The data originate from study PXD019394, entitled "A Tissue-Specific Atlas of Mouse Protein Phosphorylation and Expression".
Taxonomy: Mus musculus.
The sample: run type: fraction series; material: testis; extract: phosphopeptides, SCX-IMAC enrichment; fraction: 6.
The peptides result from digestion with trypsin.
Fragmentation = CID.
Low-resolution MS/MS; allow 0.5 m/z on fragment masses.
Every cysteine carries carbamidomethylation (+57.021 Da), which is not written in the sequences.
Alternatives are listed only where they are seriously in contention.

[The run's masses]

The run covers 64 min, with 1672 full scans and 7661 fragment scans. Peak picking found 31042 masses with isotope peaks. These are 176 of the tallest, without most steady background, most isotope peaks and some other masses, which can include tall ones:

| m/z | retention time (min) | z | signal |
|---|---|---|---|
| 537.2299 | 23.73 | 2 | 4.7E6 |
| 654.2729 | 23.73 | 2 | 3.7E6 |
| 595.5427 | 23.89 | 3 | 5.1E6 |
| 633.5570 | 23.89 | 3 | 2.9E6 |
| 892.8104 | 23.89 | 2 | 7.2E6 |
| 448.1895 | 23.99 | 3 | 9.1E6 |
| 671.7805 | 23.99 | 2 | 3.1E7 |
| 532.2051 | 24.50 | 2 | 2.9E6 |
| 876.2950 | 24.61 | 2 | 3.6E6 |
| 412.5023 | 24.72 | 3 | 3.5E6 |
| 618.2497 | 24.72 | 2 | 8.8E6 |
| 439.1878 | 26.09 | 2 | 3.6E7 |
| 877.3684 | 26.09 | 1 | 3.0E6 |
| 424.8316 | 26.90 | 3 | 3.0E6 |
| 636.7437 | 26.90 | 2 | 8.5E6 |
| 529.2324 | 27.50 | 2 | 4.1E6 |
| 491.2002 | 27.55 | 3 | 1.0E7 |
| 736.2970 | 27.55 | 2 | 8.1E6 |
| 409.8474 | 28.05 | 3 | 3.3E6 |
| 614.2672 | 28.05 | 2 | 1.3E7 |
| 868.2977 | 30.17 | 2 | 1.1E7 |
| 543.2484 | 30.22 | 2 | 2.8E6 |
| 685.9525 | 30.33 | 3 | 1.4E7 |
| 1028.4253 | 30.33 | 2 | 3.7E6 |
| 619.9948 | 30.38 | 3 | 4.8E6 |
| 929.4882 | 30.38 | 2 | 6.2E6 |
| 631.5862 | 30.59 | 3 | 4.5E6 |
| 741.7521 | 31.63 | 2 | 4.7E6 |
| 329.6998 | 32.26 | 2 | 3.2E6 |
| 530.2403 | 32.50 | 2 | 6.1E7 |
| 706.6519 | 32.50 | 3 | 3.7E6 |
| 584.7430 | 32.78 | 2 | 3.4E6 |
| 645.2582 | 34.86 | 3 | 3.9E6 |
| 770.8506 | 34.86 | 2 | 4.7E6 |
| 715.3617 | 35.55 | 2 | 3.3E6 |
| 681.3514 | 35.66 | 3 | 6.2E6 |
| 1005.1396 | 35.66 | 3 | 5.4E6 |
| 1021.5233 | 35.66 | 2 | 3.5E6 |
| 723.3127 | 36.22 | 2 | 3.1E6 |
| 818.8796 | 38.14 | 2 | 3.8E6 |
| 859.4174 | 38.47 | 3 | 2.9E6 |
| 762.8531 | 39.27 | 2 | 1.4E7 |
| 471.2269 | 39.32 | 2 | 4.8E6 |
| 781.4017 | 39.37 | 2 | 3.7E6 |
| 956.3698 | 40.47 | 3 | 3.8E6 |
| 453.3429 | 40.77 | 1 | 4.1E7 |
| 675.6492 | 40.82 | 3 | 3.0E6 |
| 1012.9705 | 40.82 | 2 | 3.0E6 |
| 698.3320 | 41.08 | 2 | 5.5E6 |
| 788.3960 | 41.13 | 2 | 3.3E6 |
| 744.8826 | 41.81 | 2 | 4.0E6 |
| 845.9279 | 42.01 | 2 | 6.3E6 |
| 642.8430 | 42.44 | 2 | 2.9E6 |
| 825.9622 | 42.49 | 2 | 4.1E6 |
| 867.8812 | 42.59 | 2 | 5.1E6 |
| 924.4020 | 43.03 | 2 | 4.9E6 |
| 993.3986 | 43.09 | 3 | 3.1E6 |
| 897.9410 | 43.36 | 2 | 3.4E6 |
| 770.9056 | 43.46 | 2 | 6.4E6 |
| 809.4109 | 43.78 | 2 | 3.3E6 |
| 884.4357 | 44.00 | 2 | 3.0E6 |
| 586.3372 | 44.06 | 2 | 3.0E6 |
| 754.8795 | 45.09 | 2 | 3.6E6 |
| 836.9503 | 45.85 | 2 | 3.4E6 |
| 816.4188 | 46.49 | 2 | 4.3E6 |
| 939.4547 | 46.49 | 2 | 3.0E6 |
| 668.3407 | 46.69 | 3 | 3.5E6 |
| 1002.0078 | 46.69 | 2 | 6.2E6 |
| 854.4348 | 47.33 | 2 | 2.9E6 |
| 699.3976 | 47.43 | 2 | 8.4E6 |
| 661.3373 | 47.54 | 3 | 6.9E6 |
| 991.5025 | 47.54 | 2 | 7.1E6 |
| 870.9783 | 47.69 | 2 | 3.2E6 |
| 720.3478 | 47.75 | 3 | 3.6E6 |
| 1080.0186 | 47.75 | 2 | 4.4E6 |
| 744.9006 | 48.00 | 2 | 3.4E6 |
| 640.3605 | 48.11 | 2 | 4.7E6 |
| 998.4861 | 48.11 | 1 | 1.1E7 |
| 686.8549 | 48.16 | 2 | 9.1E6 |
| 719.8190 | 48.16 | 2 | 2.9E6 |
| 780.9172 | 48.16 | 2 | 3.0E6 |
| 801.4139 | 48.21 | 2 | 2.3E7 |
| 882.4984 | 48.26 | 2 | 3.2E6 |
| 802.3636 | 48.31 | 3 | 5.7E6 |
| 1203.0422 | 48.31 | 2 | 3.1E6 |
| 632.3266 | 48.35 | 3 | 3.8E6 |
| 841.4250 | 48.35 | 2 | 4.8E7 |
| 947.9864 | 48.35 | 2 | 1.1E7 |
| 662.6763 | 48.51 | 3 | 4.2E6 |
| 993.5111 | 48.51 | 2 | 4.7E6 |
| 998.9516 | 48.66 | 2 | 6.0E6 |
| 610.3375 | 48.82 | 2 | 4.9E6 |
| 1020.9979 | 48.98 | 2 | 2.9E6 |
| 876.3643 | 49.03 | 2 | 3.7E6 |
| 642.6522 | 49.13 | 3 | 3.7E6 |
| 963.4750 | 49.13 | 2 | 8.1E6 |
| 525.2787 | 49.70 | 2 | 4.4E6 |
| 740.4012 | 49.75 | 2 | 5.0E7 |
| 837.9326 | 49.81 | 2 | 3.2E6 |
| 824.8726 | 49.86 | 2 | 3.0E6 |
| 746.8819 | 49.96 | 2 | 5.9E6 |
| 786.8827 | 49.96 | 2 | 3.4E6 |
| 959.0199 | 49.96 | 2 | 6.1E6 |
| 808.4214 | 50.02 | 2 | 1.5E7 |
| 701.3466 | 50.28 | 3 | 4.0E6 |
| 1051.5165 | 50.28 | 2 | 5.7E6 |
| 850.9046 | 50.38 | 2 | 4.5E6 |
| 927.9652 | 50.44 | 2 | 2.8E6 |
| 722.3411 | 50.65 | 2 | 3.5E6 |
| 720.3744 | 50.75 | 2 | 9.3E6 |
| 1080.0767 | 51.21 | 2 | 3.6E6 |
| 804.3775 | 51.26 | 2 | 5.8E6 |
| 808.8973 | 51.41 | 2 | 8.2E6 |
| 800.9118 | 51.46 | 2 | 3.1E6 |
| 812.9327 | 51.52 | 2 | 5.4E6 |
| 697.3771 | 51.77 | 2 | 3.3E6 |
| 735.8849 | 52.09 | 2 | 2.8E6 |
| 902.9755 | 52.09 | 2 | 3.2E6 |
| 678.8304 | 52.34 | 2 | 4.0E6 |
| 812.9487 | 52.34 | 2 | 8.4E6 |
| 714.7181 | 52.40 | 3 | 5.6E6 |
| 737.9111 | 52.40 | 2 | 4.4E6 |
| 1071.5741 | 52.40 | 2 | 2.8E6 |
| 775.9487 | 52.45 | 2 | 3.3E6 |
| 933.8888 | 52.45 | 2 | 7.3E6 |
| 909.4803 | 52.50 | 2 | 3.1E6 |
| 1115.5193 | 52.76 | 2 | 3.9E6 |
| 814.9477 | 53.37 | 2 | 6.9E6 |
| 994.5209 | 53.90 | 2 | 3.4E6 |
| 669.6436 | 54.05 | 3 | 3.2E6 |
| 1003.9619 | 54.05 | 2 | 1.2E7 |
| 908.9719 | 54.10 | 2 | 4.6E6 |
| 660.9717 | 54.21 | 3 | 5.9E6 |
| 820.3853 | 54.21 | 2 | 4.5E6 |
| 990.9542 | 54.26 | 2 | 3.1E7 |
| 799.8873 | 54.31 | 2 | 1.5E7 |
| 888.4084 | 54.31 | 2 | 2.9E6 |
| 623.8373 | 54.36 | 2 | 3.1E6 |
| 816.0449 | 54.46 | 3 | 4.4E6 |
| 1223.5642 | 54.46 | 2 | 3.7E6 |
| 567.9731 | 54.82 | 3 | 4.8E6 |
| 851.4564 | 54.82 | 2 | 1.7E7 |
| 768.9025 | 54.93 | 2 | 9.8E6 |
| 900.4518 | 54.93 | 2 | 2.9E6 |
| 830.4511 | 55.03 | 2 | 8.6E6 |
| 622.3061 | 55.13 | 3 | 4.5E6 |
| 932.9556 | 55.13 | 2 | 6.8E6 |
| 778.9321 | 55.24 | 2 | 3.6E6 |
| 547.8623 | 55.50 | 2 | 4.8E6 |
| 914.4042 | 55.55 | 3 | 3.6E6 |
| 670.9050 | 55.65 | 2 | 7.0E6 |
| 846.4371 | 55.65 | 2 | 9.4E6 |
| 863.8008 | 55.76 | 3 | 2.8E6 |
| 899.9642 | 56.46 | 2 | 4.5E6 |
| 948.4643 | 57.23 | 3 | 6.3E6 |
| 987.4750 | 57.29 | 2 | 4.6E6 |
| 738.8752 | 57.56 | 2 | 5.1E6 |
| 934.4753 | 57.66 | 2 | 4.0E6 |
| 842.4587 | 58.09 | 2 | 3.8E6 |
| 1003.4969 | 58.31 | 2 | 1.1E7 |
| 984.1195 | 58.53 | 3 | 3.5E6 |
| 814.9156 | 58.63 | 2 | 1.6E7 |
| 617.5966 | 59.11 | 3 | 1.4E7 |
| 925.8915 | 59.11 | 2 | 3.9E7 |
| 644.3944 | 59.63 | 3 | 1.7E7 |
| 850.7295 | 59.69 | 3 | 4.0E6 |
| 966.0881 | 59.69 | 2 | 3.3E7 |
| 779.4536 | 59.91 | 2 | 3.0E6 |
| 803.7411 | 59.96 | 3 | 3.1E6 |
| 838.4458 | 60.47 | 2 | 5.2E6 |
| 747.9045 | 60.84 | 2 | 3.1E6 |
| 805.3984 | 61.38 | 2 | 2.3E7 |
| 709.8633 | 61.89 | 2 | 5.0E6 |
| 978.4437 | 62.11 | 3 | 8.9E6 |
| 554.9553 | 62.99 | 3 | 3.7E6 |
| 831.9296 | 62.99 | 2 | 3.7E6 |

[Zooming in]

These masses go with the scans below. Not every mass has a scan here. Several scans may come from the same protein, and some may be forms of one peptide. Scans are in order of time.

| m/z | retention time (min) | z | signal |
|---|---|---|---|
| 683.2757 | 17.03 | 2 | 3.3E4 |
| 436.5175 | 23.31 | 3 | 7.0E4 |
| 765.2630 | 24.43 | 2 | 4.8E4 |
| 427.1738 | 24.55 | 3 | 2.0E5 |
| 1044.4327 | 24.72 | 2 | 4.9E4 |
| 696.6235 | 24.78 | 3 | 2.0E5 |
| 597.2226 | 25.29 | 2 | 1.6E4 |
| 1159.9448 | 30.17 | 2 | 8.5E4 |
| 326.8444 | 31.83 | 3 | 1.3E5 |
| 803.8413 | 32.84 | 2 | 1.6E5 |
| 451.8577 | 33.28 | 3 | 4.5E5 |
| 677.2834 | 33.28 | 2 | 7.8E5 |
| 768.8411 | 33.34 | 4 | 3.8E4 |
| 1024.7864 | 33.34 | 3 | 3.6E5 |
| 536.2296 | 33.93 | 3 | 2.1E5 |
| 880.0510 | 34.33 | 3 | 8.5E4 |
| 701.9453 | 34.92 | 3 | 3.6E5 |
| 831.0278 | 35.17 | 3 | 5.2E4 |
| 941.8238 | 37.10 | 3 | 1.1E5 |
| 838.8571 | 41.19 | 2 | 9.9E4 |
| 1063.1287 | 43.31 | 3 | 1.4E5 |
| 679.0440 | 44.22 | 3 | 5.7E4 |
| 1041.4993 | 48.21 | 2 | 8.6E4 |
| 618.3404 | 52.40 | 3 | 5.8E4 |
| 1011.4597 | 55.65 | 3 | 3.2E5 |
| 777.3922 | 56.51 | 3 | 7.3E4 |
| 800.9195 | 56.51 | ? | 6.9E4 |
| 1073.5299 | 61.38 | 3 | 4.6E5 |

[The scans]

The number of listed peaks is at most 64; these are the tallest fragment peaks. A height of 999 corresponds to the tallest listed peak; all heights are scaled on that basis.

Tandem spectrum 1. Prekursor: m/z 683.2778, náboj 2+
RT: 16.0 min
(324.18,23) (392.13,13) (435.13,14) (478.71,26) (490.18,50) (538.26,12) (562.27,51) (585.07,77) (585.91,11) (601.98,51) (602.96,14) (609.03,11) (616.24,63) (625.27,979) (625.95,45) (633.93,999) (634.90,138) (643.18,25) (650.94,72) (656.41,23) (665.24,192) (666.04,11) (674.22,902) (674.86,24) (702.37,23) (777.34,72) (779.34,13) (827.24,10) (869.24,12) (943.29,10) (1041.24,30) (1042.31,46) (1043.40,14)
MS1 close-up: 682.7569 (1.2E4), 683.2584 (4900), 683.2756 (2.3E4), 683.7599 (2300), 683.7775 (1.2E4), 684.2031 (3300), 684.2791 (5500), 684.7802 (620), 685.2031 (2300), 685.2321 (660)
Interpreted peaks:
702.37	y6
478.71	y8++
562.27	y9++
490.18	b9-H3PO4++
633.93	precursor-H3PO4++
674.22	precursor-H2O++
Possible peptides: {"EIS(ph)SS(ph)PTSKNR": "80%", "EISS(ph)S(ph)PTSKNR": "10%"}
Too few site-determining ions to place the modification firmly.
From: Serine/arginine repetitive matrix protein 2 (Srrm2, Q8BTI8)

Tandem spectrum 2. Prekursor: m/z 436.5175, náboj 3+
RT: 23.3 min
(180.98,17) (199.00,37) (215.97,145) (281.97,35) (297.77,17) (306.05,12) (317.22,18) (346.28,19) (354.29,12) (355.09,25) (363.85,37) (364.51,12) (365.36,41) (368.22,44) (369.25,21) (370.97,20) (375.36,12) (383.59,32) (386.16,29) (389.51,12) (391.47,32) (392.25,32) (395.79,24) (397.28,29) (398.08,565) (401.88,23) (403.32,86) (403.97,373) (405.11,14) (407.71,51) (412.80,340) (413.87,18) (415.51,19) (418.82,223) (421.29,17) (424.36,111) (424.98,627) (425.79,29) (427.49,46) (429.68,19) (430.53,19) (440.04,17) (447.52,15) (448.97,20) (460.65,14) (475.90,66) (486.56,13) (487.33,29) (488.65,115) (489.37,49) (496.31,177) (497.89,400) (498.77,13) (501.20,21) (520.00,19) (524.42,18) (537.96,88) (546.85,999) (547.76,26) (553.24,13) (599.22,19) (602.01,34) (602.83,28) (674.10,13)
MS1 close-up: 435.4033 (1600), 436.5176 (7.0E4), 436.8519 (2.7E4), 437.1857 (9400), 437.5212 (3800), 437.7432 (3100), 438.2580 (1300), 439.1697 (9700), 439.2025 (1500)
Interpreted peaks:
412.80	y7++
496.31	y8++
546.85	y9++
215.97	b2
501.20	y5-H3PO4
363.85	y7-H3PO4++
497.89	y9-H3PO4++
537.96	y9-H2O++
386.16	b4-H3PO4
403.97	precursor-H3PO4+++
Possible peptides: {"SQTS(ph)PKGS(ph)LSR": "50%", "SQTS(ph)PKGSLS(ph)R": "45%"}
Too few site-determining ions to place the modification firmly.
From: Serine/arginine repetitive matrix protein 2 (Srrm2, Q8BTI8)

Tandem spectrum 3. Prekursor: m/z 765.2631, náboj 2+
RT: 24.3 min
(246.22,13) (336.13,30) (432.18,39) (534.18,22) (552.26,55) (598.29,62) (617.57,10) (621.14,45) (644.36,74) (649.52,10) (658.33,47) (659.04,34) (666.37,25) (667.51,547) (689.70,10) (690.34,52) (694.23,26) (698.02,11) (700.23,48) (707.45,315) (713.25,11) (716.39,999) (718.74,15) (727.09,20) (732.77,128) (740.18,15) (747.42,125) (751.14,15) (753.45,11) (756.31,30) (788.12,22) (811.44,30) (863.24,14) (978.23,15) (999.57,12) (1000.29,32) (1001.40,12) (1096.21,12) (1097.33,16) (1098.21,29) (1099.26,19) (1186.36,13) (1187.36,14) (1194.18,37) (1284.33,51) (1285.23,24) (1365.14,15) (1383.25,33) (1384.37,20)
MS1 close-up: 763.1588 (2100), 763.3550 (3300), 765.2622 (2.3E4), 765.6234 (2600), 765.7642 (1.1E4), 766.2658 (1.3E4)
Interpreted peaks:
432.18	y4
644.36	y6
811.44	y7
1194.18	y10
666.37	y11++
336.13	b3
552.26	b5
1098.21	b9
1284.33	b11
1383.25	b12
713.25	y7-H3PO4
534.18	b5-H2O
621.14	b6-H3PO4
788.12	b7-H3PO4
1000.29	b9-H3PO4
1186.36	b11-H3PO4
716.39	precursor-H3PO4++
756.31	precursor-H2O++
1001.40	b9-H3PO4 iso1
1099.26	b9 iso1
1384.37	b12 iso1
Possible peptides: {"(pyro)-QSHSES(ph)S(ph)PDGEVK": "95%"}
From: Serine/arginine repetitive matrix protein 2 (Srrm2, Q8BTI8)

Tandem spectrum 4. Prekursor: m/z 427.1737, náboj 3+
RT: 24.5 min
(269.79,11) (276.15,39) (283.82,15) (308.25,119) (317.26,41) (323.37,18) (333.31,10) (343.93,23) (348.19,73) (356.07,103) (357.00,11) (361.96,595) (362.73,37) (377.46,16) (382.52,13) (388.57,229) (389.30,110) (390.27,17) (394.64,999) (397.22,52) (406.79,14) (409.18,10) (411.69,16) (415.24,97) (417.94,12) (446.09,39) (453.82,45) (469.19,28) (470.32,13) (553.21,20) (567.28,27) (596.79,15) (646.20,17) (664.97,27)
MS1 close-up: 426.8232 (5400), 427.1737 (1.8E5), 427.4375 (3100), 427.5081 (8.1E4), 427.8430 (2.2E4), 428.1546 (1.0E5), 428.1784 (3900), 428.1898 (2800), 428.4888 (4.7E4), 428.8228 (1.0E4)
Interpreted peaks:
276.15	y2
389.30	y3
308.25	y5++
664.97	b5
446.09	b7++
567.28	b5-H3PO4
397.22	b7-H3PO4++
453.82	b8-H3PO4++
394.64	precursor-H3PO4+++
390.27	y3 iso1
Possible peptides: {"SS(ph)RSS(ph)PELTR": "35%", "SSRS(ph)S(ph)PELTR": "25%", "S(ph)SRSS(ph)PELTR": "15%", "SS(ph)RS(ph)SPELTR": "10%"}
Too few site-determining ions to place the modification firmly.
From: Serine/arginine repetitive matrix protein 2 (Srrm2, Q8BTI8)

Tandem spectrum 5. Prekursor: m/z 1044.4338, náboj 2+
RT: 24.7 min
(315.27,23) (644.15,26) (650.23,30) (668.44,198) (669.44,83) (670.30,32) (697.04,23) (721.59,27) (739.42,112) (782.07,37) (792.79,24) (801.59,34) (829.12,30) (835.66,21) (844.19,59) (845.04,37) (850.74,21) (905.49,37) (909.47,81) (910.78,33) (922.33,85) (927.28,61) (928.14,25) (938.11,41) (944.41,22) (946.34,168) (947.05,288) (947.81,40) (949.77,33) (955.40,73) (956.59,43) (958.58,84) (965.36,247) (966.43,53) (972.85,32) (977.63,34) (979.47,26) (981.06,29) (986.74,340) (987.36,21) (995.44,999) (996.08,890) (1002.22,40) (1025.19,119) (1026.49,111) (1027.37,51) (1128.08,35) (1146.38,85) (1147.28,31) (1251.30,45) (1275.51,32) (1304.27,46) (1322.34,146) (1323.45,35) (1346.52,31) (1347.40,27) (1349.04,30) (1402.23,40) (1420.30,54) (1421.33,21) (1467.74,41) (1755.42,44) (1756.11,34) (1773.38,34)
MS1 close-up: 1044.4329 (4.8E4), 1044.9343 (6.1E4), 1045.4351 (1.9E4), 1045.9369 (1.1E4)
Interpreted peaks:
315.27	y3
668.44	y6
739.42	y7
965.36	y9
1146.38	y10
1275.51	y11
1346.52	y12
958.58	y17++
1420.30	b13
1773.38	b16
650.23	y6-H2O
909.47	y17-H3PO4++
644.15	b7-H3PO4
844.19	b9-H3PO4
1025.19	b10-H3PO4
1251.30	b12-H3PO4
1322.34	b13-H3PO4
1402.23	b13-H2O
1755.42	b16-H2O
922.33	b18-H3PO4++
995.44	precursor-H3PO4++
669.44	y6 iso1
845.04	b9-H3PO4 iso1
966.43	y9 iso1
1147.28	y10 iso1
1323.45	b13-H3PO4 iso1
1347.40	y12 iso1
1421.33	b13 iso1
Possible peptides: {"TAS(ph)EGSEAET(ph)PEAPKQPAK": "50%", "TASEGS(ph)EAET(ph)PEAPKQPAK": "45%"}
Too few site-determining ions to place the modification firmly.
From: La-related protein 7 (Larp7, Q05CL8)

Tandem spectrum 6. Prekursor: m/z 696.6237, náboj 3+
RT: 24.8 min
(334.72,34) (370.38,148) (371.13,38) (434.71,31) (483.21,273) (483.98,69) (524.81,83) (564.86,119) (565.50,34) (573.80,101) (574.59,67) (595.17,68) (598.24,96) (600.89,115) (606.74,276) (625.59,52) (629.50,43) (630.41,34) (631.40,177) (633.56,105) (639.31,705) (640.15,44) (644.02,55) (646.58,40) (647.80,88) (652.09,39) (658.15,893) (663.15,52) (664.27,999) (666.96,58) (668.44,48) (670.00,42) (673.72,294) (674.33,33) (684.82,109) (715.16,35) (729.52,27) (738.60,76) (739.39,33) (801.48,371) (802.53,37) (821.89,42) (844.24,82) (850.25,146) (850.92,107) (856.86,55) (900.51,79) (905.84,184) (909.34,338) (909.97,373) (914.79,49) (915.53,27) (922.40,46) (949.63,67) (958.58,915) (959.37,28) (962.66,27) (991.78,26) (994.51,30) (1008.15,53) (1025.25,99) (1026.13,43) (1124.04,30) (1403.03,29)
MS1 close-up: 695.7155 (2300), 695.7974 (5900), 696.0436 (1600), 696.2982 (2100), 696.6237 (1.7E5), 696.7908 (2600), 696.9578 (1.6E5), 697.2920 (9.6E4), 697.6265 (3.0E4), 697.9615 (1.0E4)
Interpreted peaks:
668.44	y6
334.72	y6++
370.38	y7++
434.71	y8++
483.21	y9++
573.80	y10++
673.72	y12++
738.60	y13++
821.89	y14++
850.25	y15++
914.79	y16++
958.58	y17++
639.31	y17+++
524.81	y10-H3PO4++
564.86	y10-H2O++
801.48	y15-H3PO4++
905.84	y16-H2O++
909.34	y17-H3PO4++
606.74	y17-H3PO4+++
371.13	b4-H2O
595.17	b6-H2O
715.16	b8-H3PO4
844.24	b9-H3PO4
1025.25	b10-H3PO4
922.40	b18-H3PO4++
664.27	precursor-H3PO4+++
1026.13	b10-H3PO4 iso1
Possible peptides: {"TASEGS(ph)EAET(ph)PEAPKQPAK": "99%"}
From: La-related protein 7 (Larp7, Q05CL8)

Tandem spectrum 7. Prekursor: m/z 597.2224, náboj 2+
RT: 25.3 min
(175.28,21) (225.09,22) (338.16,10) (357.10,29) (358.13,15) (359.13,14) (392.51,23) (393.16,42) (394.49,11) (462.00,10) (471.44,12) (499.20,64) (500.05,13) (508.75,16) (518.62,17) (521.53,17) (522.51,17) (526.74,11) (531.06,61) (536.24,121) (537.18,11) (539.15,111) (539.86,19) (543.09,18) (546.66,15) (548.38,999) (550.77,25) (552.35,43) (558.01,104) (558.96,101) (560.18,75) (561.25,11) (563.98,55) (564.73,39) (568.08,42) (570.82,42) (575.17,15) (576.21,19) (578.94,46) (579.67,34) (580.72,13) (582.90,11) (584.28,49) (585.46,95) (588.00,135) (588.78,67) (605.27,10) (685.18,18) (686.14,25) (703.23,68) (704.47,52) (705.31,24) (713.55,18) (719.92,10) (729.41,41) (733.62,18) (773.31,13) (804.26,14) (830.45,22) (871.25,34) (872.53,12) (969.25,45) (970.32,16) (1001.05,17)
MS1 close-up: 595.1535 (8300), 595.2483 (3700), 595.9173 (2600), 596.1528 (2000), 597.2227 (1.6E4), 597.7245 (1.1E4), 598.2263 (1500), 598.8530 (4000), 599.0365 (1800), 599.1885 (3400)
Interpreted peaks:
175.28	y1
536.24	y4
703.23	y5
969.25	y7
225.09	b2
605.27	y5-H3PO4
686.14	y5-NH3
871.25	y7-H3PO4
393.16	b4-H3PO4
548.38	precursor-H3PO4++
588.00	precursor-H2O++
537.18	y4 iso1
970.32	y7 iso1
Possible peptides: {"SHS(ph)VS(ph)PTYR": "90%", "S(ph)HSVS(ph)PTYR": "10%"}
Too few site-determining ions to place the modification firmly.
From: Centrosomal protein of 112 kDa (Cep112, Q5PR68)

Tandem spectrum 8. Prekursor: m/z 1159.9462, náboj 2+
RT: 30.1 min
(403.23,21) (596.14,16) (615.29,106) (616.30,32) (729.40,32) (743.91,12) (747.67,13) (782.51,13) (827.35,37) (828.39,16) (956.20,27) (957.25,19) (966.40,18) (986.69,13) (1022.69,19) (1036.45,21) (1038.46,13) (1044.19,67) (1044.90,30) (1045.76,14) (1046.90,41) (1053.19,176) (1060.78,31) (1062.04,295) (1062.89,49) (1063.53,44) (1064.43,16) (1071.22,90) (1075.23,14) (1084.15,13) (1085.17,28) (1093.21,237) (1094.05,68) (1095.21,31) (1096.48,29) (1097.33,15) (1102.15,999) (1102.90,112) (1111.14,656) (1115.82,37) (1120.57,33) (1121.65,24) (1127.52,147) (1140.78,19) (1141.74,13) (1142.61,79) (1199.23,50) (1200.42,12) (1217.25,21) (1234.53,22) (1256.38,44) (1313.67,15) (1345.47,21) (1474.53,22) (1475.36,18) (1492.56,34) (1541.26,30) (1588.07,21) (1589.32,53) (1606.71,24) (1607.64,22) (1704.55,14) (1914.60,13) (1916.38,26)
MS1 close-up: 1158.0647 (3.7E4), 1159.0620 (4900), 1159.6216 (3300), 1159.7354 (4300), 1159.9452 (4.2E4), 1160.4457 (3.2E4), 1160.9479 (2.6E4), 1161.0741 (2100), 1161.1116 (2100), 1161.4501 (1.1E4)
Interpreted peaks:
403.23	y3
615.29	y5
1063.53	y9
1120.57	y10
1234.53	y11
1492.56	y13
1044.90	y18++
827.35	b7
956.20	b8
1085.17	b9
1199.23	b10
1256.38	b11
1704.55	b15
1345.47	y12-H2O
1474.53	y13-H2O
729.40	b7-H3PO4
1606.71	b15-H3PO4
1111.14	precursor-H3PO4++
616.30	y5 iso1
828.39	b7 iso1
957.25	b8 iso1
1064.43	y9 iso1
1121.65	y10 iso1
1200.42	b10 iso1
1475.36	y13-H2O iso1
Possible peptides: {"TEARS(ph)SDEENGPPSS(ph)PDLDR": "50%", "TEARSS(ph)DEENGPPSS(ph)PDLDR": "35%", "T(ph)EARSSDEENGPPSS(ph)PDLDR": "5%"}
Too few site-determining ions to place the modification firmly.
From: Proline-rich AKT1 substrate 1 (Akt1s1, Q9D1F4)

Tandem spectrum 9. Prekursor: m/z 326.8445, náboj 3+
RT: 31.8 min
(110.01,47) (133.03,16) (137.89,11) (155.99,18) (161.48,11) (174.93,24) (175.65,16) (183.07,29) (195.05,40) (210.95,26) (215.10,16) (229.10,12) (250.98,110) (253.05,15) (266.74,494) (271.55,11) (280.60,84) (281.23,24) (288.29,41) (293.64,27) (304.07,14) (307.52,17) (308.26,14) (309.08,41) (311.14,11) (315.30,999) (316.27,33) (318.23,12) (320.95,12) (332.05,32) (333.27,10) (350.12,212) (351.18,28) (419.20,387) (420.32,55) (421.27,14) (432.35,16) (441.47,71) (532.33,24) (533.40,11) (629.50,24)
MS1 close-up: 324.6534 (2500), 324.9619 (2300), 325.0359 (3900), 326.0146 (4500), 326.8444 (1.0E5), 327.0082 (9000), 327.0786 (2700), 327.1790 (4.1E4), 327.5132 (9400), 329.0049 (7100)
Interpreted peaks:
174.93	y1
288.29	y2
419.20	y3
532.33	y4
266.74	y4++
629.50	y5
315.30	y5++
441.47	y7++
350.12	b3
280.60	b5++
195.05	b2-H2O
332.05	b3-H2O
110.01	imm(H)
351.18	b3 iso1
420.32	y3 iso1
533.40	y4 iso1
Possible peptides: {"PDHPLMIR": "99%"}
From: Coiled-coil domain-containing protein 40 (Ccdc40, Q8BI79)

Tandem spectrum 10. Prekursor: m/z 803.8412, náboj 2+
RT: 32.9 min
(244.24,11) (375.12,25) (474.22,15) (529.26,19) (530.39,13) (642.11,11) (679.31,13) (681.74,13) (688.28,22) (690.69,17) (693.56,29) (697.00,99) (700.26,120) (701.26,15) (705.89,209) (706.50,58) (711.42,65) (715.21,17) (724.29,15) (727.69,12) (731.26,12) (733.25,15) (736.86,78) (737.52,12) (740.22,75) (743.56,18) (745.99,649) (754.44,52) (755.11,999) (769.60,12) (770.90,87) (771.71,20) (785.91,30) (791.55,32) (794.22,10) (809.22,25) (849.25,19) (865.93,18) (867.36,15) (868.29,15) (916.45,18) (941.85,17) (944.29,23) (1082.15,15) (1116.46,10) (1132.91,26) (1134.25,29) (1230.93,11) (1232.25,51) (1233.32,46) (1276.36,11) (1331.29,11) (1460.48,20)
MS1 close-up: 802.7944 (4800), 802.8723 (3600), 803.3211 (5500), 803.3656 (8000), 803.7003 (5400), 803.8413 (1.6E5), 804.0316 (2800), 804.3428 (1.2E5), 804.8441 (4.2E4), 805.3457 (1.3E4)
Interpreted peaks:
375.12	y3
474.22	y4
700.26	y6
740.22	b6
1232.25	b10
1460.48	b12
529.26	b5-H3PO4
809.22	b7-H3PO4
1134.25	b10-H3PO4
755.11	precursor-H3PO4++
701.26	y6 iso1
Possible peptides: {"RSSS(ph)ELS(ph)PEVVEK": "75%", "RSS(ph)SELS(ph)PEVVEK": "25%"}
Too few site-determining ions to place the modification firmly.
From: Serine/arginine repetitive matrix protein 2 (Srrm2, Q8BTI8)

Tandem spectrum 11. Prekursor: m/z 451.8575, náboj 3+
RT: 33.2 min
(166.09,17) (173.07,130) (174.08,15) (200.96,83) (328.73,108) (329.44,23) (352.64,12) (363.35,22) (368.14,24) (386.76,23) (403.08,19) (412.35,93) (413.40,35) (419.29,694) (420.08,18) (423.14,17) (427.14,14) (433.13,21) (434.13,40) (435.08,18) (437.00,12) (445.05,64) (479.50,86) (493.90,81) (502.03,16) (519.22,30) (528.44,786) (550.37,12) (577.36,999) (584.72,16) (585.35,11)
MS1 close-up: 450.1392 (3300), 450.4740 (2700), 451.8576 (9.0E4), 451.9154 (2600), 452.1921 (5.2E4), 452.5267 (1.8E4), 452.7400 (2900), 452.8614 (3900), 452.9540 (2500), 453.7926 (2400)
Interpreted peaks:
328.73	y5++
412.35	y6++
493.90	y7++
577.36	y8++
200.96	b2
368.14	b3
363.35	y6-H3PO4++
445.05	y7-H3PO4++
528.44	y8-H3PO4++
433.13	b4-H3PO4
173.07	a2
419.29	precursor-H3PO4+++
Possible peptides: {"SLS(ph)YS(ph)PVERR": "90%"}
From: Serine/arginine repetitive matrix protein 2 (Srrm2, Q8BTI8)

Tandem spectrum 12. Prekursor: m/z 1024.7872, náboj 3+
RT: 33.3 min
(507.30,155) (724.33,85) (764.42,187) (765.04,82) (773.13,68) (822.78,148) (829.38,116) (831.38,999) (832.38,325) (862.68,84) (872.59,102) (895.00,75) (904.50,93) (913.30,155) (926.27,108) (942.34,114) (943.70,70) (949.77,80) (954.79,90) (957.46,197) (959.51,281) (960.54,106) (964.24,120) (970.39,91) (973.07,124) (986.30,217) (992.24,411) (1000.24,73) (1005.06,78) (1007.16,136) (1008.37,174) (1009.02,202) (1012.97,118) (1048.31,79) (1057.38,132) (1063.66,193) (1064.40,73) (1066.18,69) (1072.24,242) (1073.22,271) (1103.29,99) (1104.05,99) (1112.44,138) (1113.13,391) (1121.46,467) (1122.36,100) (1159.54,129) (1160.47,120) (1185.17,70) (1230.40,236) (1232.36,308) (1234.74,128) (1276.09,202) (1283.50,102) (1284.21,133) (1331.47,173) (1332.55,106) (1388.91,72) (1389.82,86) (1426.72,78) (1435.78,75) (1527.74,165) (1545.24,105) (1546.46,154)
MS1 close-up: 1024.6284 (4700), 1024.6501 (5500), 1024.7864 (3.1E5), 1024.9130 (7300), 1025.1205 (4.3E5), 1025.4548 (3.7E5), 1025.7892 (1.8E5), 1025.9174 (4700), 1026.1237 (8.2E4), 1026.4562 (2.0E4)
Interpreted peaks:
507.30	y5
831.38	y8
959.51	y9
1159.54	y11
1230.40	y12
1331.47	y13
1527.74	y15
829.38	y16++
1232.36	y24++
1276.09	y25++
1073.22	b10
957.46	b19++
1057.38	b21++
1121.46	b22++
1283.50	b25++
942.34	y9-NH3
926.27	b9-H2O
724.33	b15-H3PO4++
973.07	b20-H3PO4++
1012.97	b20-H2O++
1008.37	b21-H3PO4++
1048.31	b21-H2O++
1234.74	b25-H3PO4++
764.42	y15++ or b15-H2O++
1112.44	b11-H2O or b22-H2O++
992.24	precursor-H3PO4+++
832.38	y8 iso1
960.54	y9 iso1
1332.55	y13 iso1
Possible peptides: {"AGS(ph)PESPHTEGTGQEPVTAEAQPNISSEGK": "80%", "AGSPES(ph)PHTEGTGQEPVTAEAQPNISSEGK": "5%"}
Too few site-determining ions to place the modification firmly.
From: Rab11 family-interacting protein 1 (Rab11fip1, E9Q8L9)

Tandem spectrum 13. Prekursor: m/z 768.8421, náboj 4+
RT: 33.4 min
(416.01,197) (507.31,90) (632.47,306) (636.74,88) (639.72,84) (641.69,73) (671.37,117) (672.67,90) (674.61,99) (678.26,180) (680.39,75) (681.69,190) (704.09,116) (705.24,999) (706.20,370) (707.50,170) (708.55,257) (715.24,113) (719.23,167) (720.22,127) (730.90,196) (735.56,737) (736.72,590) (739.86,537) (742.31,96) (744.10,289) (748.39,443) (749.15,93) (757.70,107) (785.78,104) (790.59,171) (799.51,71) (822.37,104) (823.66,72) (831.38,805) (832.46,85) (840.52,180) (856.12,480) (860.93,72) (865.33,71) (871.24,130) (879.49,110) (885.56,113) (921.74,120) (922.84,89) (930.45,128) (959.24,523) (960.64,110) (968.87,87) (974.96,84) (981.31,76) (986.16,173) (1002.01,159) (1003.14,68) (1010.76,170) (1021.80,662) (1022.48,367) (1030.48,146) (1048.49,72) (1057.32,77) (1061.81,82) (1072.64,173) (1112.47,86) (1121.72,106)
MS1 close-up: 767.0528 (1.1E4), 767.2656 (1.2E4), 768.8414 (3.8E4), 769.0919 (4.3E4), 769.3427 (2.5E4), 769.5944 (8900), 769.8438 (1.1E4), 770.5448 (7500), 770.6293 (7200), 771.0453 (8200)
Interpreted peaks:
507.31	y5
831.38	y8
959.24	y9
1030.48	y10
871.24	b17++
1021.80	b20++
1057.32	b21++
1121.72	b22++
1048.49	b21-H2O++
1072.64	b22-H3PO4++
921.74	y18++ or b18++
1112.47	b11-H2O or b22-H2O++
832.46	y8 iso1
Possible peptides: {"AGS(ph)PESPHTEGTGQEPVTAEAQPNISSEGK": "40%", "AGSPES(ph)PHTEGTGQEPVTAEAQPNISSEGK": "40%"}
Too few site-determining ions to place the modification firmly.
From: Rab11 family-interacting protein 1 (Rab11fip1, E9Q8L9), if the peptide is right

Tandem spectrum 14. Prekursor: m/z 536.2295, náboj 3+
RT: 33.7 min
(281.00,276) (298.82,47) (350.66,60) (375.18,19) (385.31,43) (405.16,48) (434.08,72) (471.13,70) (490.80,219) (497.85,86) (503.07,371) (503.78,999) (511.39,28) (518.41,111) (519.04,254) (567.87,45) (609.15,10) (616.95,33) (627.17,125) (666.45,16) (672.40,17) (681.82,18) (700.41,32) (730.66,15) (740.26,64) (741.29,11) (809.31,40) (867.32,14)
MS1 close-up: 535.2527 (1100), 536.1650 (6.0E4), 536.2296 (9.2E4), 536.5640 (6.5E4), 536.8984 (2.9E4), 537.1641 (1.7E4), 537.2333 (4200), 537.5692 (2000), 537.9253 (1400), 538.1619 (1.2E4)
Interpreted peaks:
375.18	y3
700.41	y6
350.66	y6++
867.32	y7
434.08	y7++
490.80	y8++
627.17	b5
740.26	b6
503.07	b8++
385.31	y7-H3PO4++
809.31	b7-H3PO4
405.16	b7-H3PO4++
518.41	b9-H3PO4++
567.87	b10-H3PO4++
503.78	precursor-H3PO4+++
741.29	b6 iso1
Possible peptides: {"RS(ph)SSELS(ph)PEVVEK": "80%", "RSS(ph)SELS(ph)PEVVEK": "15%"}
Too few site-determining ions to place the modification firmly.
From: Serine/arginine repetitive matrix protein 2 (Srrm2, Q8BTI8)

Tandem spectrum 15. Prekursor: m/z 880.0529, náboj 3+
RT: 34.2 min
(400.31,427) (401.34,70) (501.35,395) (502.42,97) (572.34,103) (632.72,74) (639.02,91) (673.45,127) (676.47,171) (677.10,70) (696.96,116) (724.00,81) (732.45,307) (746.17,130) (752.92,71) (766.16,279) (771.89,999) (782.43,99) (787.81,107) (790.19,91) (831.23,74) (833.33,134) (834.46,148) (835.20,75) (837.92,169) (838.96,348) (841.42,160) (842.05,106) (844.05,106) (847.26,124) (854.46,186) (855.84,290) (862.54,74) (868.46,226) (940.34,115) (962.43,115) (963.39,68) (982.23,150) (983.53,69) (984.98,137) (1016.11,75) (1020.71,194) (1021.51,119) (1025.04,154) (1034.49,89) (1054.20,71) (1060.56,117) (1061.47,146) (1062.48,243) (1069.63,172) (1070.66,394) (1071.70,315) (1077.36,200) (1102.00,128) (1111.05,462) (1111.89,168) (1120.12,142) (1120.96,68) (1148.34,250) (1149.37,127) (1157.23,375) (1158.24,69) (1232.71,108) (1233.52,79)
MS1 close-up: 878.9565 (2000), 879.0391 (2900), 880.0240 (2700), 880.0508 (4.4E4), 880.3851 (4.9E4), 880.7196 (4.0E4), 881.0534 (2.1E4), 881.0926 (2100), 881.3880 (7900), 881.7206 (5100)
Interpreted peaks:
400.31	y3
501.35	y4
572.34	y5
673.45	y6
833.33	y7
962.43	y8
1077.36	y9
639.02	y11++
982.23	y18++
1157.23	y21++
771.89	y21+++
676.47	b6
746.17	b14++
838.96	b16++
983.53	b18++
1069.63	b20++
1232.71	b23++
632.72	b13-H3PO4++
696.96	b14-H3PO4++
790.19	b16-H3PO4++
854.46	b17-H3PO4++
984.98	b19-H3PO4++
1025.04	b19-H2O++
1020.71	b20-H3PO4++
1111.05	b21-H2O++
732.45	b8-H3PO4 or b15-H3PO4++
1148.34	y21-H2O++ or y10
401.34	y3 iso1
502.42	y4 iso1
963.39	y8 iso1
Possible peptides: {"SGT(ph)PPRPGSVTNMQADECTATPQR": "60%", "S(ph)GTPPRPGSVTNMQADECTATPQR": "35%"}
Too few site-determining ions to place the modification firmly.
From: Serine/arginine repetitive matrix protein 2 (Srrm2, Q8BTI8)

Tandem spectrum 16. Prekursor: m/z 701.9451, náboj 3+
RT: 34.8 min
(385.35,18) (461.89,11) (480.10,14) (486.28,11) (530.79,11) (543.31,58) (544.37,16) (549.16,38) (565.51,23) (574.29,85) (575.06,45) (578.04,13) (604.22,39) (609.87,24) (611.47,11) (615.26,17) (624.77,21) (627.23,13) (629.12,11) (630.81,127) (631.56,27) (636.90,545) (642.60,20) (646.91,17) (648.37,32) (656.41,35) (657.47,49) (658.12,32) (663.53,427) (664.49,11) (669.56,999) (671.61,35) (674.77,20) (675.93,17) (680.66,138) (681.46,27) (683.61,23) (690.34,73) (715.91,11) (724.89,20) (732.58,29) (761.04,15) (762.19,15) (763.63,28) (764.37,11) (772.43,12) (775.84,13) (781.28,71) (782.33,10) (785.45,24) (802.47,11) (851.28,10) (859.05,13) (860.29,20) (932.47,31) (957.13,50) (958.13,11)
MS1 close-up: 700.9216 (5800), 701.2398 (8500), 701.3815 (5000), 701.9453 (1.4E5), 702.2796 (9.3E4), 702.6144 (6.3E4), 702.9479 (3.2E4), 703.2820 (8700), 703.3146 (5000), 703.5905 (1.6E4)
Interpreted peaks:
543.31	y5
656.41	y6
785.45	y7
932.47	y8
574.29	y10++
680.66	y12++
957.13	b7
724.89	b11++
781.28	b12++
669.56	precursor-H3PO4+++
544.37	y5 iso1
958.13	b7 iso1
Possible peptides: {"S(ph)RS(ph)SS(ph)PDSKM(ox)ELGTPLR": "35%", "S(ph)RSS(ph)S(ph)PDSKM(ox)ELGTPLR": "35%", "SRS(ph)S(ph)S(ph)PDSKM(ox)ELGTPLR": "25%"}
Too few site-determining ions to place the modification firmly.
From: Serine/arginine repetitive matrix protein 2 (Srrm2, Q8BTI8)

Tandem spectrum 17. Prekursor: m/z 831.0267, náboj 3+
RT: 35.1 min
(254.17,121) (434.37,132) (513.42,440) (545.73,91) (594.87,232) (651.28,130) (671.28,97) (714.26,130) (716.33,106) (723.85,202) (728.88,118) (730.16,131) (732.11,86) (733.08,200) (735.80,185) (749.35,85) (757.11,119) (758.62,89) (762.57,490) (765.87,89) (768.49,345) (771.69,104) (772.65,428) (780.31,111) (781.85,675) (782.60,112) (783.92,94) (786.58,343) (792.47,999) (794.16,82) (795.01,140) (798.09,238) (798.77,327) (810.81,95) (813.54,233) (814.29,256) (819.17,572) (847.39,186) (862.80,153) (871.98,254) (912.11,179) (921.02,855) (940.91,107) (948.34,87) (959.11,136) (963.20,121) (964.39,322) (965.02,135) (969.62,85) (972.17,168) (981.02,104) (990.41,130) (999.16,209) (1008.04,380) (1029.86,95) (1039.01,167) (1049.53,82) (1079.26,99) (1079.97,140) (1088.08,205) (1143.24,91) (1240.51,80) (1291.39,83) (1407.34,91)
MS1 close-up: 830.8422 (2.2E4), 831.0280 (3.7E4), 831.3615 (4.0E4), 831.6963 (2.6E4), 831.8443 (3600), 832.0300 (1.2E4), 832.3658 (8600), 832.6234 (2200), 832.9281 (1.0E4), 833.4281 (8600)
Interpreted peaks:
513.42	y4
434.37	y7++
594.87	y10++
728.88	y12++
772.65	y13++
921.02	y16++
964.39	y17++
1008.04	y18++
1088.08	y19++
768.49	y20+++
651.28	b6
948.34	b9
959.11	y18-H3PO4++
862.80	b17-H3PO4++
940.91	b18-H3PO4++
981.02	b18-H2O++
912.11	b17++ or y16-H2O++
798.77	precursor-H3PO4+++
Possible peptides: {"TSQCSSPSLSTS(ph)PGS(ph)PTRPQIR": "75%", "TSQCSSPSLST(ph)SPGS(ph)PTRPQIR": "15%", "TSQCSSPSLS(ph)TSPGS(ph)PTRPQIR": "5%"}
Too few site-determining ions to place the modification firmly.
From: Zinc finger E-box-binding homeobox 1 (Zeb1, Q64318)

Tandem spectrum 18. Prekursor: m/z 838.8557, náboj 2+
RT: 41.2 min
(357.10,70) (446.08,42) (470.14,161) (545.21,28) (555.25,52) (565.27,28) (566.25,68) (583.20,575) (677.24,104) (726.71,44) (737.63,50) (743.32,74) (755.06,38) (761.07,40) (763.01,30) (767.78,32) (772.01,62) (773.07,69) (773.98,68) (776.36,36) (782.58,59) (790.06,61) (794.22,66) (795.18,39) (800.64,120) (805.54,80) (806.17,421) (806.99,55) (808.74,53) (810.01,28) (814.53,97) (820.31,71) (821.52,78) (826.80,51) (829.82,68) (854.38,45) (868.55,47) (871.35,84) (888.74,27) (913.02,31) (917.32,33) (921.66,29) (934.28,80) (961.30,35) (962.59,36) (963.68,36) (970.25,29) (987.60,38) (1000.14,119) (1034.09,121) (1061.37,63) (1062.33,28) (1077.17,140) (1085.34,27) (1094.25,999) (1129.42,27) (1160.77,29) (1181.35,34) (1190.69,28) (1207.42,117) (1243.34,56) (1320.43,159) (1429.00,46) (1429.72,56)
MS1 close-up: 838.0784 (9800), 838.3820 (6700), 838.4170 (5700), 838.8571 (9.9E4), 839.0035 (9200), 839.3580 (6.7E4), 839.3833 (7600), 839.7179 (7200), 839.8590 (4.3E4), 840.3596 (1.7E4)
Interpreted peaks:
677.24	y6
806.17	y7
934.28	y8
1094.25	y9
1207.42	y10
1320.43	y11
357.10	b3
470.14	b4
583.20	b5
743.32	b6
871.35	b7
1243.34	b10
917.32	y8-NH3
1077.17	y9-NH3
565.27	b5-H2O
566.25	b5-NH3
854.38	b7-NH3
555.25	a5
829.82	precursor-H2O++
806.99	y7 iso1
Possible peptides: {"NIELICQENEGEND": "99%"}
From: Microtubule-associated protein RP/EB family member 1 (Mapre1, Q61166)

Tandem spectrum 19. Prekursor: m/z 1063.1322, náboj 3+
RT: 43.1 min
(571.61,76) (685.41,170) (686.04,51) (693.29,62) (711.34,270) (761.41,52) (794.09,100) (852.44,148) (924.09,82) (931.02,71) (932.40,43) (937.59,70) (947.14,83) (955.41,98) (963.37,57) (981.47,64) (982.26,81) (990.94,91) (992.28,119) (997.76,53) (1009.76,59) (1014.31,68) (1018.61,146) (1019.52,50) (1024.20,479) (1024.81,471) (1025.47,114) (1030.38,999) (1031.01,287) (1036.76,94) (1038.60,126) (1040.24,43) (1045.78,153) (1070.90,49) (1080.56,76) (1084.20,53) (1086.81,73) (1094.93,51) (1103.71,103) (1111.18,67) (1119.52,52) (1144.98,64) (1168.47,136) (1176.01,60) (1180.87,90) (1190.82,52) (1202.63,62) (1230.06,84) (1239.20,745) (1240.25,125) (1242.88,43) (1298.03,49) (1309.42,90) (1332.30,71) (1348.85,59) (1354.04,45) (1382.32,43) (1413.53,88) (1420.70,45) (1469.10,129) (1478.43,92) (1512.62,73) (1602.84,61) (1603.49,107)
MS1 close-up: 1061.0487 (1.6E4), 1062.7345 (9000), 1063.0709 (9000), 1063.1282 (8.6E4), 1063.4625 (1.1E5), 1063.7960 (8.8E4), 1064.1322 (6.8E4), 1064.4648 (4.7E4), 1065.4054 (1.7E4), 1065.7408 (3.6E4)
Interpreted peaks:
685.41	y6
852.44	y7
981.47	y8
1080.56	y9
1309.42	y11
955.41	y16++
1239.20	y21++
1332.30	y22++
711.34	b6
1024.20	b9
1603.49	b14
1103.71	b19++
1168.47	b20++
1413.53	b24++
963.37	y8-H2O
1420.70	y12-NH3
1084.20	y19-H3PO4++
1230.06	y21-H2O++
693.29	b6-H2O
1119.52	b20-H3PO4++
1469.10	b25-NH3++ or b25-H2O++
1030.38	precursor-H3PO4+++
Possible peptides: {"GHTQTWPDTSS(ph)PEVM(ox)QTQVES(ph)PLLQSK": "85%", "GHTQTWPDTS(ph)SPEVM(ox)QTQVES(ph)PLLQSK": "10%"}
Too few site-determining ions to place the modification firmly.
From: Serine/arginine repetitive matrix protein 2 (Srrm2, Q8BTI8)

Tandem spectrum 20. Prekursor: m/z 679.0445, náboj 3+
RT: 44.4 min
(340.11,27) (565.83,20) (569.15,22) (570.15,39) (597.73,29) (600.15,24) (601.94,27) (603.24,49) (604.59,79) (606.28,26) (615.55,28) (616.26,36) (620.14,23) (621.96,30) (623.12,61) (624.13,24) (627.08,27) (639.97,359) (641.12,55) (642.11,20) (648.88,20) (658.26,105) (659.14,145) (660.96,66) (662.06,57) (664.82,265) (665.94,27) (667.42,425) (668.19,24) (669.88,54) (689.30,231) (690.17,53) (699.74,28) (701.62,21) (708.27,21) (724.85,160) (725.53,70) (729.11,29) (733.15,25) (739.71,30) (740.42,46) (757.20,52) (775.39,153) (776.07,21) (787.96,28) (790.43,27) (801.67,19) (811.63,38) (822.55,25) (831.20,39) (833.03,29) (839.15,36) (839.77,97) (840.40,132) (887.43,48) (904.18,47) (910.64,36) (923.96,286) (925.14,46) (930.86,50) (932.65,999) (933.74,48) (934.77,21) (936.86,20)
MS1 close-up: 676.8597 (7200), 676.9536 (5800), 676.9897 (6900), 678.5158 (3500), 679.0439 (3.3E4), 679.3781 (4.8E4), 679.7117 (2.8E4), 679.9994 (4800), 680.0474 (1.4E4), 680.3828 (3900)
Interpreted peaks:
811.63	y8
910.64	y9
639.97	y13++
689.30	y14++
724.85	y15++
775.39	y16++
840.40	y17++
932.65	y19++
658.26	b6
923.96	y19-H2O++ or y19-NH3++
Possible peptides: {"(carb)-QGQETAVAPSLVAPALSKPK": "80%"}
From: Microtubule-associated protein RP/EB family member 1 (Mapre1, Q61166), if the peptide is right

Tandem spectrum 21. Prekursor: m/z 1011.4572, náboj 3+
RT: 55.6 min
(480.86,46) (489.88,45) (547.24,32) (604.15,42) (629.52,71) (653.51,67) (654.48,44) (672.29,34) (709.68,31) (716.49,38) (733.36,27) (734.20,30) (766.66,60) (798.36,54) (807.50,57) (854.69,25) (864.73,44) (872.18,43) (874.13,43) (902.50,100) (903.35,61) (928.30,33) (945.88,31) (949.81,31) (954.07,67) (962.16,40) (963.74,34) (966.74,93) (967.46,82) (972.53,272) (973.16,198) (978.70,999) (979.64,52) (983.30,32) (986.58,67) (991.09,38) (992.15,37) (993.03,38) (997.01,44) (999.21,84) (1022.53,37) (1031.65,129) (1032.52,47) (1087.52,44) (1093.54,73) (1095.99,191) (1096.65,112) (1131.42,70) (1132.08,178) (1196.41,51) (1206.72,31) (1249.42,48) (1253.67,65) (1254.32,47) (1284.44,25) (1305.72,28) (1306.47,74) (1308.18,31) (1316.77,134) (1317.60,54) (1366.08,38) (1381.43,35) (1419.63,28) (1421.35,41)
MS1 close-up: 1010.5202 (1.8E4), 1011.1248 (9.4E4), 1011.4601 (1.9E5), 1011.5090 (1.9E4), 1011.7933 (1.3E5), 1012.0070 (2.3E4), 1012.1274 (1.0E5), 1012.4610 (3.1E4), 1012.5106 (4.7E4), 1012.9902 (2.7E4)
Interpreted peaks:
629.52	y5
1093.54	y9
1206.72	y10
1305.72	y11
874.13	y15++
902.50	y16++
967.46	y17++
1031.65	y18++
1095.99	y19++
1196.41	y21++
1316.77	y24-H3PO4++
1381.43	y25-H3PO4++
672.29	b7-H3PO4
Possible peptides: {"ATEGS(ph)DEAEEEGSQLIVLDPDHPLMIR selected as M+1": "85%", "AT(ph)EGSDEAEEEGSQLIVLDPDHPLMIR selected as M+1": "15%"}
Too few site-determining ions to place the modification firmly.
From: Coiled-coil domain-containing protein 40 (Ccdc40, Q8BI79)

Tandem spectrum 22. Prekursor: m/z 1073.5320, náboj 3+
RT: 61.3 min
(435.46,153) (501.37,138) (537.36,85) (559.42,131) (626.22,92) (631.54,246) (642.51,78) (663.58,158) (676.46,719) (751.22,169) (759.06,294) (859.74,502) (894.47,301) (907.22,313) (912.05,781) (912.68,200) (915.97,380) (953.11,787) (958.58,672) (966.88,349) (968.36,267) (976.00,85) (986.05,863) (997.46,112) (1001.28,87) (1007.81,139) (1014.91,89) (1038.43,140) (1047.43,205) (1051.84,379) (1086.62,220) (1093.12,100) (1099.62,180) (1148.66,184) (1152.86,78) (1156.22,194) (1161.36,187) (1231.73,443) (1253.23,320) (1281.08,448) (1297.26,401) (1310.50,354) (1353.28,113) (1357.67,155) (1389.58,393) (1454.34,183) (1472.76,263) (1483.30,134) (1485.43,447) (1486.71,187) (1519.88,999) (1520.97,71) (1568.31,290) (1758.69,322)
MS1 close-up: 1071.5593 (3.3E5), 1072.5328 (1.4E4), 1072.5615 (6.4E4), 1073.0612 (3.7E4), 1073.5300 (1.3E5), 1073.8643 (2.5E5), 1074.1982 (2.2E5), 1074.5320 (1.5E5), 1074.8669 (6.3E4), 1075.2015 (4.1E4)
Interpreted peaks: no ion series assigned
Possible peptides: none found

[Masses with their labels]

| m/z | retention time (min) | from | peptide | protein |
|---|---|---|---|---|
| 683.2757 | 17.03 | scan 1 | EIS(ph)SS(ph)PTSKNR (site uncertain) | Srrm2 |
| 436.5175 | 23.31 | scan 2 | SQTS(ph)PKGS(ph)LSR (site uncertain) | Srrm2 |
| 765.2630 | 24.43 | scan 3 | (pyro)-QSHSES(ph)S(ph)PDGEVK | Srrm2 |
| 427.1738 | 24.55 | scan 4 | SS(ph)RSS(ph)PELTR (site uncertain) | Srrm2 |
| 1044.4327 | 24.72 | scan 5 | TAS(ph)EGSEAET(ph)PEAPKQPAK (site uncertain) | Larp7 |
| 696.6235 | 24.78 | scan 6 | TASEGS(ph)EAET(ph)PEAPKQPAK | Larp7 |
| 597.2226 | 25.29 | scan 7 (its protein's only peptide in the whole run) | SHS(ph)VS(ph)PTYR (site uncertain) | Cep112 (rests on one peptide) |
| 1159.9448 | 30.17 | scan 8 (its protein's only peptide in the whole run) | TEARS(ph)SDEENGPPSS(ph)PDLDR (site uncertain) | Akt1s1 (rests on one peptide) |
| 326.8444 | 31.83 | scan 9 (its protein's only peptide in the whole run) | PDHPLMIR | Ccdc40 (rests on one peptide) |
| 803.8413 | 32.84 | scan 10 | RSSS(ph)ELS(ph)PEVVEK (site uncertain) | Srrm2 |
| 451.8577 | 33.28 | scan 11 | SLS(ph)YS(ph)PVERR | Srrm2 |
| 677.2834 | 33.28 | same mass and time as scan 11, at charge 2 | SLS(ph)YS(ph)PVERR | Srrm2 |
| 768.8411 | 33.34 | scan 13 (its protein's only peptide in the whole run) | AGS(ph)PESPHTEGTGQEPVTAEAQPNISSEGK (only a guess) | Rab11fip1, if the peptide is right (rests on one peptide) |
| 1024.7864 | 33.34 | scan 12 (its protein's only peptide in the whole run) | AGS(ph)PESPHTEGTGQEPVTAEAQPNISSEGK (site uncertain) | Rab11fip1 (rests on one peptide) |
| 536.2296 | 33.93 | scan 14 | RS(ph)SSELS(ph)PEVVEK (site uncertain) | Srrm2 |
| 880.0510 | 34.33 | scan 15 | SGT(ph)PPRPGSVTNMQADECTATPQR (site uncertain) | Srrm2 |
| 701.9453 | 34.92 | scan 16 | S(ph)RS(ph)SS(ph)PDSKM(ox)ELGTPLR (site uncertain) | Srrm2 |
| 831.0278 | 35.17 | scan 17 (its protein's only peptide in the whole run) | TSQCSSPSLSTS(ph)PGS(ph)PTRPQIR (site uncertain) | Zeb1 (rests on one peptide) |
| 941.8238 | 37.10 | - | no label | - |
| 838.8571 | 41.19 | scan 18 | NIELICQENEGEND | Mapre1 |
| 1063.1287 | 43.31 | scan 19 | GHTQTWPDTSS(ph)PEVM(ox)QTQVES(ph)PLLQSK (site uncertain) | Srrm2 |
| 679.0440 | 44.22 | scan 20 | (carb)-QGQETAVAPSLVAPALSKPK (uncertain) | Mapre1, if the peptide is right |
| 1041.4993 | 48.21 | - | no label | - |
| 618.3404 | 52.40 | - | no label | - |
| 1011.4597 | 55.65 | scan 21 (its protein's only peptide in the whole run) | ATEGS(ph)DEAEEEGSQLIVLDPDHPLMIR selected as M+1 (site uncertain) | Ccdc40 (rests on one peptide) |
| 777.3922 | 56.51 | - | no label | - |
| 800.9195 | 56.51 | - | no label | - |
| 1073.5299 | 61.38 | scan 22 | no label | - |

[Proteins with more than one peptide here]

- Scans 1, 2, 3, 4, 10, 11, 14, 15, 16 and 19: 9 peptides of Serine/arginine repetitive matrix protein 2 (Srrm2, Q8BTI8). These scans cover residues 450-460, 821-857, 942-958, 1028-1065, 1337-1349, 1646-1655 and 2644-2653 of its 2703 residues.
- Scans 9 and 21: 2 peptides of Coiled-coil domain-containing protein 40 (Ccdc40, Q8BI79). These scans cover residues 314-340 of its 1192 residues.